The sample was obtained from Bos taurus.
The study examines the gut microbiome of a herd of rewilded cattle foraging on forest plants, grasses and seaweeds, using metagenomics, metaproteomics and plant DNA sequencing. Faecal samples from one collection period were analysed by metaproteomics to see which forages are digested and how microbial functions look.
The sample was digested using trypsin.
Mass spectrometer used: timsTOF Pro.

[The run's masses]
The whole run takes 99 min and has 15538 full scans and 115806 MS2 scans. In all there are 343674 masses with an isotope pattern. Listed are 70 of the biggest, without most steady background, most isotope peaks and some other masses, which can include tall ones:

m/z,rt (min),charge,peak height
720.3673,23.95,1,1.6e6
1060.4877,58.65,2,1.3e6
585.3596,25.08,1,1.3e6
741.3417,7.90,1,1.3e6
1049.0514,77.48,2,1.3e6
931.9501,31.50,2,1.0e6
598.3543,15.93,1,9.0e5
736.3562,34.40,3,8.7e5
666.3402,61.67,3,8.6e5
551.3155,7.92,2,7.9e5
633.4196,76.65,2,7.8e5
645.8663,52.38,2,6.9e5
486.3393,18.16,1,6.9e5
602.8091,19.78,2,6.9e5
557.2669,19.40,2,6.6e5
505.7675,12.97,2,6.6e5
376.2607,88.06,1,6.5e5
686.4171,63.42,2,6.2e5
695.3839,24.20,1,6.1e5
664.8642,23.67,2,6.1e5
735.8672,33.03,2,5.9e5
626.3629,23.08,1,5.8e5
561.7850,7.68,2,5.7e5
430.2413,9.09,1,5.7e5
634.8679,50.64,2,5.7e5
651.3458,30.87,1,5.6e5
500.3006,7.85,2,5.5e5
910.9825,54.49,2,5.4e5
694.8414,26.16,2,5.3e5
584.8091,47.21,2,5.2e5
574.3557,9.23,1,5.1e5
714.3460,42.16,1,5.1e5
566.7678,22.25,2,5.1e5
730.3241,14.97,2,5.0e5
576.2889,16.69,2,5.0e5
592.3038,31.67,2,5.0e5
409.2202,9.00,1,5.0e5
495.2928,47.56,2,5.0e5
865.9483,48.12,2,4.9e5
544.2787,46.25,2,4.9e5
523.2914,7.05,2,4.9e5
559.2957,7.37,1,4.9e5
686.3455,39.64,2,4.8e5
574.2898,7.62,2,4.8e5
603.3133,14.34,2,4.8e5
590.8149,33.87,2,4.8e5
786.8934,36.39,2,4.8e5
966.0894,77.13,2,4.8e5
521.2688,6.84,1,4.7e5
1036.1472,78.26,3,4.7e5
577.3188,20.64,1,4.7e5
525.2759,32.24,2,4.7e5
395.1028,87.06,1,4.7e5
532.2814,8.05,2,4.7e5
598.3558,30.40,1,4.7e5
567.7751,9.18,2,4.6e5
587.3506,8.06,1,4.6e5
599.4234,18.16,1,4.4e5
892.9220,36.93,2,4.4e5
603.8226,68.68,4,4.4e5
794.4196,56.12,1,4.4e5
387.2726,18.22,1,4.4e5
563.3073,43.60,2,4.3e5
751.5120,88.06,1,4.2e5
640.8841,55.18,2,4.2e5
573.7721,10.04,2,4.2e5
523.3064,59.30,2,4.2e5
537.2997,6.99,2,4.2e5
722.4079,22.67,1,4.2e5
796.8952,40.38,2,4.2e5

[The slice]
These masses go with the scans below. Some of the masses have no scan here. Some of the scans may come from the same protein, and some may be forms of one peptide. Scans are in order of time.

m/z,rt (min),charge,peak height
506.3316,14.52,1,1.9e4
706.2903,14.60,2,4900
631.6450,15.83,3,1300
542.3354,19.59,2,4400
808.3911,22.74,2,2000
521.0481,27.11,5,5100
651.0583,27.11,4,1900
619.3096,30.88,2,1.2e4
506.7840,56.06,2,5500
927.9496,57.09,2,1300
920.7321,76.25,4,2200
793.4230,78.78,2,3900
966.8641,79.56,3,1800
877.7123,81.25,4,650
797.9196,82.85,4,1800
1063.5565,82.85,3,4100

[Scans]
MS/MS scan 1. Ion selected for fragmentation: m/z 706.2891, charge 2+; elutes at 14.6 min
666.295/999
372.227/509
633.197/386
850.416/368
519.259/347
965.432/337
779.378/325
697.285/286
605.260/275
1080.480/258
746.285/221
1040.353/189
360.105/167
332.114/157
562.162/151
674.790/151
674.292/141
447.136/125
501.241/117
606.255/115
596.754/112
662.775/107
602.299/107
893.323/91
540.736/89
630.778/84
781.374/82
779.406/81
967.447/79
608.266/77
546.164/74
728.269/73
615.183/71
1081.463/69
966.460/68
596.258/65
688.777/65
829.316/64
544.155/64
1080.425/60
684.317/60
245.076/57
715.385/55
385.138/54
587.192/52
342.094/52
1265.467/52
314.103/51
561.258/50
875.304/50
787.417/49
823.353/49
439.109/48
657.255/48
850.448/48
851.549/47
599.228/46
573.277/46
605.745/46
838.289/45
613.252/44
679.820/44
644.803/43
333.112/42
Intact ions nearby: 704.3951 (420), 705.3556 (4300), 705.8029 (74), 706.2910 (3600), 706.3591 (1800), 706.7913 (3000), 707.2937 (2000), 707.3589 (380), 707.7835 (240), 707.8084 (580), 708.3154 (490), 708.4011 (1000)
Rank 1: SDEDDALM(+15.99)M(+15.99)PQK, firm, 99%
From: CD82 antigen (CD82, A0AAA9RU66)
Peak assignments:
- 245.08: internal DE
- 342.09: internal DED-H2O
- 360.11: internal DED
- 372.23: y3
- 447.14: b4
- 519.26: y4
- 540.74: y9²⁺
- 544.16: b5-H2O
- 562.16: b5
- 596.26: y10-H2O²⁺
- 596.75: y10-NH3²⁺
- 602.30: y5-CH4SO
- 605.26: y10²⁺
- 615.18: b6-H2O
- 630.78: y11-CH4SO²⁺
- 633.20: b6
- 662.78: y11²⁺
- 666.30: y5
- 674.29: prec-CH4SO²⁺
- 674.79: prec-CH4SO²⁺ 13C
- 697.29: prec-H2O²⁺
- 715.39: y6-CH4SO
- 728.27: b7-H2O
- 746.29: b7
- 779.38: y6
- 829.32: b8-CH4SO
- 850.42: y7
- 875.30: b8-H2O
- 893.32: b8
- 1040.35: b9
- 1080.48: y9
- 1265.47: b11

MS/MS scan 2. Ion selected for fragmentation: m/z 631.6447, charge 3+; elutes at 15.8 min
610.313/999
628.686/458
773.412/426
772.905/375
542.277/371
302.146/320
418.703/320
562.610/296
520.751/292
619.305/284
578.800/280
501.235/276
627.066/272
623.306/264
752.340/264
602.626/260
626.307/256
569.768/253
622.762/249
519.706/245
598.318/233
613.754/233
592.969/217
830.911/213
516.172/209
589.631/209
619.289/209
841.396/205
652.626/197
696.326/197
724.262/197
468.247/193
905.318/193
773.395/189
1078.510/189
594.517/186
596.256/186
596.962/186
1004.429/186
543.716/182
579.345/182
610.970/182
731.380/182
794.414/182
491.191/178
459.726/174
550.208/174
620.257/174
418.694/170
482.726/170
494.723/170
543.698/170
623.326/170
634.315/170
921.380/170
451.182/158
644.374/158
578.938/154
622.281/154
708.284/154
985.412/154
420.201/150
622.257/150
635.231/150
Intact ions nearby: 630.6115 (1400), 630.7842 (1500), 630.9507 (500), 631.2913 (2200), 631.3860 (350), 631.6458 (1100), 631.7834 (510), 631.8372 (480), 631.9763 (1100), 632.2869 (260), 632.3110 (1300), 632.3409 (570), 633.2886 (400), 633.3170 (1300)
Rank 1: SM(+15.99)NPGKLDVVKQEM(+15.99)ER, tentative, 55%
From: Craniofacial development protein 2 (CFDP2, O02751), if the peptide is right
Peak assignments:
- 418.70: y6²⁺
- 459.73: y7-NH3²⁺
- 520.75: b10-NH3²⁺
- 610.31: prec-CH4SO³⁺
- 623.31: y10-NH3²⁺
- 772.91: y13²⁺
- 773.41: y13²⁺ 13C
- 841.40: b8-H2O

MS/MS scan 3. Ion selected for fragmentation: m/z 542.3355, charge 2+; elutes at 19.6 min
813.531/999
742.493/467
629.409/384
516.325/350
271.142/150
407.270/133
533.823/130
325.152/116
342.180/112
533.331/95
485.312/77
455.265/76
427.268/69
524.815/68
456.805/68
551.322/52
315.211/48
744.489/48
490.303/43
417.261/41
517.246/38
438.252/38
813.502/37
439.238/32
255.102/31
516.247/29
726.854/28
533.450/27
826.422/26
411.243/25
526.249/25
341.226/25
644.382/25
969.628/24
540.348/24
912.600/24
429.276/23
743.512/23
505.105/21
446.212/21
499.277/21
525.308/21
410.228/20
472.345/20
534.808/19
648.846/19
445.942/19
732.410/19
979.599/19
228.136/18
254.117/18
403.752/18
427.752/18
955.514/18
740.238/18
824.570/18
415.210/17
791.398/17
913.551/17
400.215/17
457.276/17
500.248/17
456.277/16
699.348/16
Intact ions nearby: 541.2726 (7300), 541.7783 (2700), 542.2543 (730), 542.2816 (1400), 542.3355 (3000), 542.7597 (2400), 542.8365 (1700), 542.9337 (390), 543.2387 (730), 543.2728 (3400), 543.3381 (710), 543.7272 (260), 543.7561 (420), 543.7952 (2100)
Rank 1: NGVALIVNKR, fair, 70%; or NGVAIIVNKR, speculative, 30%
From: Craniofacial development protein 2 (CFDP2, O02751)
Peak assignments (best match):
- 228.14: internal GVA
- 254.12: b3-NH3
- 271.14: b3
- 315.21: y5²⁺
- 325.15: b4-NH3
- 342.18: b4
- 407.27: y7²⁺
- 417.26: y3
- 427.27: a5
- 455.27: b5
- 456.81: y8²⁺
- 485.31: y9²⁺
- 516.33: y4
- 533.33: prec-H2O²⁺
- 533.82: prec-NH3²⁺
- 551.32: b6-NH3
- 629.41: y5
- 742.49: y6
- 813.53: y7
- 912.60: y8
- 969.63: y9

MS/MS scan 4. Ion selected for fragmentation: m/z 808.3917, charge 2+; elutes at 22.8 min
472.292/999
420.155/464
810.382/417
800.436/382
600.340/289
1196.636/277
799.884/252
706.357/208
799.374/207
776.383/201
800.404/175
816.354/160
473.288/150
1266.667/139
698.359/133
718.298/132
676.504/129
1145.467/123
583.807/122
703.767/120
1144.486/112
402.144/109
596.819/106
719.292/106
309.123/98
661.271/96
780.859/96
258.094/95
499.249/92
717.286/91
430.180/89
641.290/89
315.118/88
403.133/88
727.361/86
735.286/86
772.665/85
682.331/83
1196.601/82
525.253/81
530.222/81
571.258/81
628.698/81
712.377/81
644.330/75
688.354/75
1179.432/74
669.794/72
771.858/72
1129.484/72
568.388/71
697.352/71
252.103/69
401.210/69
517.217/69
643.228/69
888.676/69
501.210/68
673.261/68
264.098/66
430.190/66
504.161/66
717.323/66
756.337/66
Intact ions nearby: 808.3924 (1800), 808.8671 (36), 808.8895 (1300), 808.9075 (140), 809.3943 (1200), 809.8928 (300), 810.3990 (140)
Rank 1: GM(+15.99)QSPAEVAEQPTVR, firm, 99%
From: Epiplakin 1 (EPPK1, A0A3Q1LMV9)
Peak assignments:
- 315.12: b3-H2O
- 402.14: b4-H2O
- 403.13: b4-NH3
- 420.16: b4
- 472.29: y4
- 517.22: b5
- 600.34: y5
- 697.35: y13-H2O²⁺
- 706.36: y13²⁺
- 712.38: y6-NH3
- 717.29: b7
- 799.37: prec-H2O²⁺
- 799.88: prec-NH3²⁺
- 800.44: y7
- 816.35: b8
- 1144.49: b11
- 1196.64: y11

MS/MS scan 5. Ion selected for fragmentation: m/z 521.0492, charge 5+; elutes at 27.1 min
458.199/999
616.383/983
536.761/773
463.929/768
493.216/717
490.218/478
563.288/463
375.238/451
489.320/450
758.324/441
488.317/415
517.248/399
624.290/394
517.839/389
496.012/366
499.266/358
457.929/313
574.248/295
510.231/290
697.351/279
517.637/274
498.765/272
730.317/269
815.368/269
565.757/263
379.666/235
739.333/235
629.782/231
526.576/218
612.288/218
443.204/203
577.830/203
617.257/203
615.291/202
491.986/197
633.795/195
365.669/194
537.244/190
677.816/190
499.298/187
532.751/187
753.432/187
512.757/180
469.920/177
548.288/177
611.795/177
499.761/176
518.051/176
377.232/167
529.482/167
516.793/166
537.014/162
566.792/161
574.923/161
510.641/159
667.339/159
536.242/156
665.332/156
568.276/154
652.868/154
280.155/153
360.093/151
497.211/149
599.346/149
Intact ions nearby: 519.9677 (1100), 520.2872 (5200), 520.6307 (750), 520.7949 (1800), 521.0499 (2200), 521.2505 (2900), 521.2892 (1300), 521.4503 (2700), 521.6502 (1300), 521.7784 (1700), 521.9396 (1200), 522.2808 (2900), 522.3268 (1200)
Rank 1: ADRDYHFKVDNDENEHQLSLR, firm, 99%
From: Nucleophosmin (NPM1, Q3T160)
Peak assignments:
- 375.24: y3
- 379.67: b6²⁺
- 458.20: b4
- 488.32: y4
- 498.77: y8²⁺
- 517.25: b8²⁺
- 517.64: prec-NH3⁵⁺
- 517.84: prec-NH3⁵⁺ 13C
- 563.29: y9²⁺
- 599.35: y5-NH3
- 611.80: y10-H2O²⁺
- 612.29: y10-NH3²⁺
- 615.29: y15³⁺
- 616.38: y5
- 624.29: b10²⁺
- 677.82: y11²⁺
- 730.32: b12-NH3²⁺
- 753.43: y6
- 758.32: b6

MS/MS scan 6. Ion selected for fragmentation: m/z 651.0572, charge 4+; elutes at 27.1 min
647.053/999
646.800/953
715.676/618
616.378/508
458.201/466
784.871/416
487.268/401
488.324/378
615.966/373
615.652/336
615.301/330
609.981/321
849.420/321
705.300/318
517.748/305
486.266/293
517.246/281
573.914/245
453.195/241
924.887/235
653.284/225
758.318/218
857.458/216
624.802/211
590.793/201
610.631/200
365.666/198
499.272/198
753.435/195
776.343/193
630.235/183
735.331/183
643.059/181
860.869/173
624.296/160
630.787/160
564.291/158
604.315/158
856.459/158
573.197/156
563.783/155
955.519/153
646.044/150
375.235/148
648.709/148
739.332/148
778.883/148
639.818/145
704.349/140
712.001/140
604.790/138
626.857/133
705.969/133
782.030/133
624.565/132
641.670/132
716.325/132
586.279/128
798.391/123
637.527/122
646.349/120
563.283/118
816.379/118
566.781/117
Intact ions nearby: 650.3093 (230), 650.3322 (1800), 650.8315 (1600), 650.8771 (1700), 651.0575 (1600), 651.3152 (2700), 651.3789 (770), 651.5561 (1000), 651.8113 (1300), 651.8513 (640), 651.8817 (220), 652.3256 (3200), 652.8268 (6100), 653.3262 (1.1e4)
The same neutral mass as scan 5, in a different charge state and at about the same time. The peaks in common include scan 5's b8²⁺, b10²⁺, y3, y4, y5, y6, y9²⁺ and y15³⁺.
Rank 1: ADRDYHFKVDNDENEHQLSLR, firm, 99%
From: Nucleophosmin (NPM1, Q3T160)
Peak assignments:
- 375.24: y3
- 453.20: b7²⁺
- 458.20: b4
- 488.32: y4
- 517.25: b8²⁺
- 517.75: b8²⁺ 13C
- 563.28: y9²⁺
- 563.78: y9²⁺ 13C
- 566.78: b9²⁺
- 573.91: b14³⁺
- 615.30: y15³⁺
- 616.38: y5
- 624.30: b10²⁺
- 624.80: b10²⁺ 13C
- 646.80: prec-NH3⁴⁺
- 647.05: prec-NH3⁴⁺ 13C
- 705.30: b17³⁺
- 735.33: y12²⁺
- 753.44: y6
- 758.32: b6
- 776.34: y13-NH3²⁺
- 784.87: y13²⁺
- 924.89: b15²⁺

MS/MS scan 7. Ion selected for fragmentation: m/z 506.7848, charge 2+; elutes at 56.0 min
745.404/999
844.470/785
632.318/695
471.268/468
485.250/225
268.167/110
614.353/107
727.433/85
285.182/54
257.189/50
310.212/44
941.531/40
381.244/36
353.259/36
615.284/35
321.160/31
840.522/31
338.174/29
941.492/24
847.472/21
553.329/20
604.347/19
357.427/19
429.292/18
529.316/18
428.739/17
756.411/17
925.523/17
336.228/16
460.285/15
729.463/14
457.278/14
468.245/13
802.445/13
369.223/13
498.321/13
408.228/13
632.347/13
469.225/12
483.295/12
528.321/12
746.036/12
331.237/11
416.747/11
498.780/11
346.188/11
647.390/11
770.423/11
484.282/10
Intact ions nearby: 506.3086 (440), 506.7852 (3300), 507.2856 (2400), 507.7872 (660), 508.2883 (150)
Rank 1: APVLFFYR, firm, 99%
From: Multidrug resistance-associated protein 4 (LOC107131247, A0A3Q1LPI1)
Peak assignments:
- 268.17: b3
- 310.21: internal PVL
- 321.16: y2-NH3
- 381.24: b4
- 408.23: internal LFF
- 457.28: internal PVLF
- 471.27: y7²⁺
- 485.25: y3
- 528.32: b5
- 604.35: internal PVLFF
- 615.28: y4-NH3
- 632.32: y4
- 745.40: y5
- 844.47: y6
- 941.53: y7

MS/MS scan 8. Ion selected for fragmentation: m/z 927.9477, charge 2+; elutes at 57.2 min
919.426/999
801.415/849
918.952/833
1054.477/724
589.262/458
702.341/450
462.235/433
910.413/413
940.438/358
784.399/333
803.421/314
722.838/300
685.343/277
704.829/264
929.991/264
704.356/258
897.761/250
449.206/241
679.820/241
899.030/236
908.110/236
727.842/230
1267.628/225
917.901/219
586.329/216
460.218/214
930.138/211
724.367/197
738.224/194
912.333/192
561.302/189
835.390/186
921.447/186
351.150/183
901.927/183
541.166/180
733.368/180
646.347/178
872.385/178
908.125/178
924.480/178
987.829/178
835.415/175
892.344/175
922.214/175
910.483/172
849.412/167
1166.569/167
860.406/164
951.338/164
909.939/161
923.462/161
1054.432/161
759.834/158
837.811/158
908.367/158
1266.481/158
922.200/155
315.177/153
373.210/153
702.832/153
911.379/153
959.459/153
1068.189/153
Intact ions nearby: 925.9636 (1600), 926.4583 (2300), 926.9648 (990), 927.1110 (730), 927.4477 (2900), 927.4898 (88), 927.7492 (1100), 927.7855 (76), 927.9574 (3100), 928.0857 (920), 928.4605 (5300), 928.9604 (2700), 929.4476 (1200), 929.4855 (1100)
Rank 1: VSAW(+15.99)ELVNSEYVSEAR, fair, 70%
From: Epiplakin 1 (EPPK1, A0A3Q1LMV9), if the peptide is right
Peak assignments:
- 460.22: b4
- 462.24: y4
- 561.30: y5
- 589.26: b5
- 702.34: b6
- 724.37: y6
- 801.42: b7
- 835.39: y7-H2O
- 918.95: prec-H2O²⁺
- 919.43: prec-NH3²⁺
- 940.44: y8
- 1054.48: y9

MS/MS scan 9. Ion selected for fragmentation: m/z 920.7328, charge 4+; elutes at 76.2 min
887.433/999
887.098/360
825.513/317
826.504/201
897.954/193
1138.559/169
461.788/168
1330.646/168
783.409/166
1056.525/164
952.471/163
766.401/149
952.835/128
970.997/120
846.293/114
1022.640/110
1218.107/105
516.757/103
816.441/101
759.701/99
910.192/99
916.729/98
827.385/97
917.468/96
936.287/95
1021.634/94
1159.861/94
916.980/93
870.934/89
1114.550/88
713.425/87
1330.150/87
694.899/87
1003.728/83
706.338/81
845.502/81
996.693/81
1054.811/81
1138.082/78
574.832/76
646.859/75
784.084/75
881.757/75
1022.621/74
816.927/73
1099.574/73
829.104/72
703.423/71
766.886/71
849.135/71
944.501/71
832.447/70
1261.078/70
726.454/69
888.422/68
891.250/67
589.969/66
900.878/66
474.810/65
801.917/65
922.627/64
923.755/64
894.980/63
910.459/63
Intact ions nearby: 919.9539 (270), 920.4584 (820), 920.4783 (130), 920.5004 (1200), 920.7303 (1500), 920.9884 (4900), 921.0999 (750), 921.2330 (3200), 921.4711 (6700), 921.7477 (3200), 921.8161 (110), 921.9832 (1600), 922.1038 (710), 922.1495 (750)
Rank 1: IEKLELVPVPESAYGNFYVGDAYLVLHTTQASR, good, 90%
From: Scinderin (SCIN, Q28046)
Peak assignments:
- 461.79: b8²⁺
- 694.90: b13-NH3²⁺
- 726.45: b6
- 766.40: y14²⁺
- 825.51: b7
- 887.10: y24³⁺
- 887.43: y24³⁺ 13C
- 952.47: y26³⁺
- 971.00: y17²⁺
- 1021.63: b9
- 1022.64: b9 13C
- 1056.53: y19²⁺
- 1138.08: y20²⁺
- 1330.15: y24²⁺
- 1330.65: y24²⁺ 13C

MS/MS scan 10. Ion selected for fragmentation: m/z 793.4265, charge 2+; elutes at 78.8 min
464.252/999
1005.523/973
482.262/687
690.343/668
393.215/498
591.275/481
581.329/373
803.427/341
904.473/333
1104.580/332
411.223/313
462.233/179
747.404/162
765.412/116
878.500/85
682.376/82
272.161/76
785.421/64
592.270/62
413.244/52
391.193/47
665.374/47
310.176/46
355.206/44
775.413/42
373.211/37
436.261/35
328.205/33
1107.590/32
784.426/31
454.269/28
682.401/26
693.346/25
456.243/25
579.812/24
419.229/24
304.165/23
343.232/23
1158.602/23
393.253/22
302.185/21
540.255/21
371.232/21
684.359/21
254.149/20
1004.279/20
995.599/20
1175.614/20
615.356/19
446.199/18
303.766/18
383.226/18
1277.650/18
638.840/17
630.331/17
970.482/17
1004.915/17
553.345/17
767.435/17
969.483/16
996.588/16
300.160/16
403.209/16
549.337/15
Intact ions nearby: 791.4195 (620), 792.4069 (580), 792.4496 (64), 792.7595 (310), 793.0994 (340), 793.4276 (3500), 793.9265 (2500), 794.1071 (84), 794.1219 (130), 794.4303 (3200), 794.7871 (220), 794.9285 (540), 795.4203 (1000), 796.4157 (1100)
Rank 1: (-17.03)-QVVTAVTTLVEASER, firm, 99%
From: Epiplakin 1 (EPPK1, A0A3Q1LMV9)
Peak assignments:
- 254.15: internal VTA-H2O
- 272.16: internal VTA
- 304.17: y2
- 310.18: b3
- 371.23: internal VVTA
- 373.21: internal TAVT
- 383.23: a4
- 391.19: y3
- 393.22: b4-H2O
- 411.22: b4
- 454.27: a5
- 462.23: y4
- 464.25: b5-H2O
- 482.26: b5
- 579.81: y11-NH3²⁺
- 581.33: b6
- 591.28: y5
- 630.33: y12-NH3²⁺
- 638.84: y12²⁺
- 682.38: b7
- 690.34: y6
- 765.41: b8-H2O
- 784.43: prec-H2O²⁺
- 785.42: y7-H2O
- 803.43: y7
- 878.50: b9-H2O
- 904.47: y8
- 1005.52: y9
- 1104.58: y10
- 1107.59: b11-NH3
- 1158.60: y11-NH3
- 1175.61: y11

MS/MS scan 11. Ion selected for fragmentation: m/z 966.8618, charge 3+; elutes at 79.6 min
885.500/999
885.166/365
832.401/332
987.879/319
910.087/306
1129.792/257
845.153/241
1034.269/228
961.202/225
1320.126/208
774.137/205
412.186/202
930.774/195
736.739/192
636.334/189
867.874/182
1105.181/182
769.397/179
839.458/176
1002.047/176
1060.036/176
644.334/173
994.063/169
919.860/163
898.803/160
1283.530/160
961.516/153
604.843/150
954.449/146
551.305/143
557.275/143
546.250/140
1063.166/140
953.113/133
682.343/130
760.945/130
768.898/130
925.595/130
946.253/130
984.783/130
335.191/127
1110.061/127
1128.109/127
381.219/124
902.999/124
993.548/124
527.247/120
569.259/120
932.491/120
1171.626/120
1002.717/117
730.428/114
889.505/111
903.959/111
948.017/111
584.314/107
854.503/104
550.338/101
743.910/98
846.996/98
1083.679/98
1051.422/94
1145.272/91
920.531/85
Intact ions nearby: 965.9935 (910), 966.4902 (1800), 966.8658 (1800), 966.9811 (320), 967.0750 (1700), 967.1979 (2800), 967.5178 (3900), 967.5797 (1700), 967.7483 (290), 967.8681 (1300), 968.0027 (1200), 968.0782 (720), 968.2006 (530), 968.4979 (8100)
Rank 1: SGTPTLQDLFFTARPGELLAVVGPVGAGK, tentative, 60%
From: Multidrug resistance-associated protein 4 (LOC107131247, A0A3Q1LPI1), if the peptide is right
Peak assignments:
- 854.50: y10
- 885.17: y26³⁺
- 885.50: y26³⁺ 13C
- 961.20: prec-NH3³⁺
- 993.55: y20²⁺
- 1171.63: y23²⁺

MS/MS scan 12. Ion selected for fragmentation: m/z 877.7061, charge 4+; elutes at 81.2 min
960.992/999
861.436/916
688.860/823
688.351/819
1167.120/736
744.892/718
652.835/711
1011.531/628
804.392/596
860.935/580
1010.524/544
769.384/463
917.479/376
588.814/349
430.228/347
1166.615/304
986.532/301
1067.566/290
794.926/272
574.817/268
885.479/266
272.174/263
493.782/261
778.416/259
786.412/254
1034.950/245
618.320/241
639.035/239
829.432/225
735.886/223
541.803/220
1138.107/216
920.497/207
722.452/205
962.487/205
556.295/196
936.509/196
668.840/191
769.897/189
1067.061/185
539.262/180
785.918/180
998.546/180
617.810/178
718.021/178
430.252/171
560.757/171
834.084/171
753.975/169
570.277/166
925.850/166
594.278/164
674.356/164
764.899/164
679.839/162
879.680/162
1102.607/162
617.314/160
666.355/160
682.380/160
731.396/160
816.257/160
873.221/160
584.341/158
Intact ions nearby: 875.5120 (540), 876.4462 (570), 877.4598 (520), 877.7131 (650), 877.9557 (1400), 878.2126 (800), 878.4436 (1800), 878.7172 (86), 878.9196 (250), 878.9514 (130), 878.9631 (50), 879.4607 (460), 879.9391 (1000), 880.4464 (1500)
Rank 1: YRAGSLTAQEVGAALVSLLAEAEAEAARPGAPDPR, good, 90%
From: Epiplakin 1 (EPPK1, A0A3Q1LMV9)
Peak assignments:
- 272.17: y2
- 430.23: b4-H2O
- 539.26: b10²⁺
- 588.81: b11²⁺
- 617.31: b12²⁺
- 617.81: b12²⁺ 13C
- 652.84: b13²⁺
- 668.84: y13²⁺
- 679.84: b14-NH3²⁺
- 688.35: b14²⁺
- 731.40: b7-H2O
- 735.89: b15-H2O²⁺
- 744.89: b15²⁺
- 785.92: b16-NH3²⁺
- 804.39: y16²⁺
- 829.43: b17-NH3²⁺
- 860.94: y17²⁺
- 861.44: y17²⁺ 13C
- 873.22: prec-H2O⁴⁺
- 885.48: b18-H2O²⁺
- 917.48: y18²⁺
- 920.50: y28³⁺
- 936.51: y9
- 960.99: y19²⁺
- 986.53: b20²⁺
- 1010.52: y20²⁺
- 1067.06: y21²⁺
- 1067.57: y21²⁺ 13C
- 1102.61: y22²⁺
- 1138.11: y23²⁺
- 1166.62: y24²⁺
- 1167.12: y24²⁺ 13C

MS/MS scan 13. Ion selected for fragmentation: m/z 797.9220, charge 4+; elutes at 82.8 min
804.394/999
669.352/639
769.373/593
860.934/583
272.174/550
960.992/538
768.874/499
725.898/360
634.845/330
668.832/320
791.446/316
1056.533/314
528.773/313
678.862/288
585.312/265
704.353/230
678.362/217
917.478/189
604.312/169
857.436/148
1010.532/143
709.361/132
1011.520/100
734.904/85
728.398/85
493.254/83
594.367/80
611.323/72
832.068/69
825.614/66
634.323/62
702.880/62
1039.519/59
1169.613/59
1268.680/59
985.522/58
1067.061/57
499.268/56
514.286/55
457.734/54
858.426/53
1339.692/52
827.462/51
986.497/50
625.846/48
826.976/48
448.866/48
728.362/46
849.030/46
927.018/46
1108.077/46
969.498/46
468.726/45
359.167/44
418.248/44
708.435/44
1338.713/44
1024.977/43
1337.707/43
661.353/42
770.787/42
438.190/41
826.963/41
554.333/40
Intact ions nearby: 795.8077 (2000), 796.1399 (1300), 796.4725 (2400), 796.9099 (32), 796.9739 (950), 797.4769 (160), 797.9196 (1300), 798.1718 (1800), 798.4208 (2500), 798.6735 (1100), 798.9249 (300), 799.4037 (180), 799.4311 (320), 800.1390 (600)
Against scan 12, this peptide measures about 319.14 Da lighter. Shared peaks include that scan's y2, y13²⁺, y16²⁺, y17²⁺, y18²⁺, y19²⁺, y20²⁺ and y21²⁺.
Rank 1: AGSLTAQEVGAALVSLLAEAEAEAARPGAPDPR, good, 90%
From: Epiplakin 1 (EPPK1, A0A3Q1LMV9)
Peak assignments:
- 272.17: y2
- 604.31: y12²⁺
- 611.32: b7-H2O
- 668.83: y13²⁺
- 704.35: y14²⁺
- 709.36: y7
- 768.87: y15²⁺
- 769.37: y15²⁺ 13C
- 804.39: y16²⁺
- 857.44: b9
- 860.93: y17²⁺
- 917.48: y18²⁺
- 960.99: y19²⁺
- 1010.53: y20²⁺
- 1039.52: b12-NH3
- 1056.53: b12
- 1067.06: y21²⁺
- 1169.61: b13
- 1268.68: b14
- 1337.71: b15-H2O
- 1338.71: b15-H2O 13C

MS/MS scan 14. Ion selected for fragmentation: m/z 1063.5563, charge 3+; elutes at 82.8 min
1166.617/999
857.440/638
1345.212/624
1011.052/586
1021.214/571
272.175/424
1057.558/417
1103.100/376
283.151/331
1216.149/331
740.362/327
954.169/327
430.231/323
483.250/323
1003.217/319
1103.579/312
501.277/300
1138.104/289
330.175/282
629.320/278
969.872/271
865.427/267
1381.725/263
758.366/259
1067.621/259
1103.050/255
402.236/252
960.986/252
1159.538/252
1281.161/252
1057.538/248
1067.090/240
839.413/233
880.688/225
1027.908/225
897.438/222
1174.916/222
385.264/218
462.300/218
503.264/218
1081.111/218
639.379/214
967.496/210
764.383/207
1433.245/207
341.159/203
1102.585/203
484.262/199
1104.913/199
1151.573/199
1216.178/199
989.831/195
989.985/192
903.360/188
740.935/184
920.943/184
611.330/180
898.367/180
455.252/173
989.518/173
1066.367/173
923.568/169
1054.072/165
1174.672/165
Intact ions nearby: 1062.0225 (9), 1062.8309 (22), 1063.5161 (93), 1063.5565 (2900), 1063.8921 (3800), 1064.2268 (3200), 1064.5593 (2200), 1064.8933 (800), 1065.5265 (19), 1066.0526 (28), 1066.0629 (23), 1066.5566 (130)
Same neutral mass as scan 13, at another charge and at about the same time. Shared peaks include that scan's b9, y2 and y19²⁺.
Rank 1: AGSLTAQEVGAALVSLLAEAEAEAARPGAPDPR, good, 90%
From: Epiplakin 1 (EPPK1, A0A3Q1LMV9)
Peak assignments:
- 272.18: y2
- 402.24: a5
- 430.23: b5
- 483.25: b6-H2O
- 501.28: b6
- 629.32: b7
- 740.36: b8-H2O
- 758.37: b8
- 839.41: b9-H2O
- 857.44: b9
- 897.44: b10-NH3
- 960.99: y19²⁺
- 967.50: b11-H2O
- 989.52: y10-H2O
- 1057.56: prec-H2O³⁺
- 1067.09: y21²⁺
- 1102.59: y22²⁺
- 1138.10: y23²⁺
- 1166.62: y24²⁺
- 1216.15: y25²⁺

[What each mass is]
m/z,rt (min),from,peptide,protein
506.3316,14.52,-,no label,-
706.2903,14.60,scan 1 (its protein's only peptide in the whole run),SDEDDALM(+15.99)M(+15.99)PQK,CD82 (rests on one peptide)
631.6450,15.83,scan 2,SM(+15.99)NPGKLDVVKQEM(+15.99)ER (uncertain),"CFDP2, if the peptide is right"
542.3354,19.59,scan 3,NGVALIVNKR (I or L uncertain),CFDP2
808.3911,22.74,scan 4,GM(+15.99)QSPAEVAEQPTVR,EPPK1
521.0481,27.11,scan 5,ADRDYHFKVDNDENEHQLSLR,NPM1
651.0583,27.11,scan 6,ADRDYHFKVDNDENEHQLSLR,NPM1
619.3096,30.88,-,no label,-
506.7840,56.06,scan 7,APVLFFYR,Multidrug resistance-associated protein 4 (A0A3Q1LPI1)
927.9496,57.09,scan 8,VSAW(+15.99)ELVNSEYVSEAR (uncertain),"EPPK1, if the peptide is right"
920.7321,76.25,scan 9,IEKLELVPVPESAYGNFYVGDAYLVLHTTQASR,SCIN
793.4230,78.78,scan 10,(-17.03)-QVVTAVTTLVEASER,EPPK1
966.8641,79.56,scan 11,SGTPTLQDLFFTARPGELLAVVGPVGAGK (uncertain),"Multidrug resistance-associated protein 4 (A0A3Q1LPI1), if the peptide is right"
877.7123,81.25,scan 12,YRAGSLTAQEVGAALVSLLAEAEAEAARPGAPDPR,EPPK1
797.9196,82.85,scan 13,AGSLTAQEVGAALVSLLAEAEAEAARPGAPDPR,EPPK1
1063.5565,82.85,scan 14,AGSLTAQEVGAALVSLLAEAEAEAARPGAPDPR,EPPK1

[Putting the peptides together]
- Scans 4, 10, 12, 13 and 14: 4 peptides of Epiplakin 1 (EPPK1, A0A3Q1LMV9). These scans cover residues 1224-1238, 1499-1513 and 2473-2507 of its 3449 residues. Scan 8 may belong here too.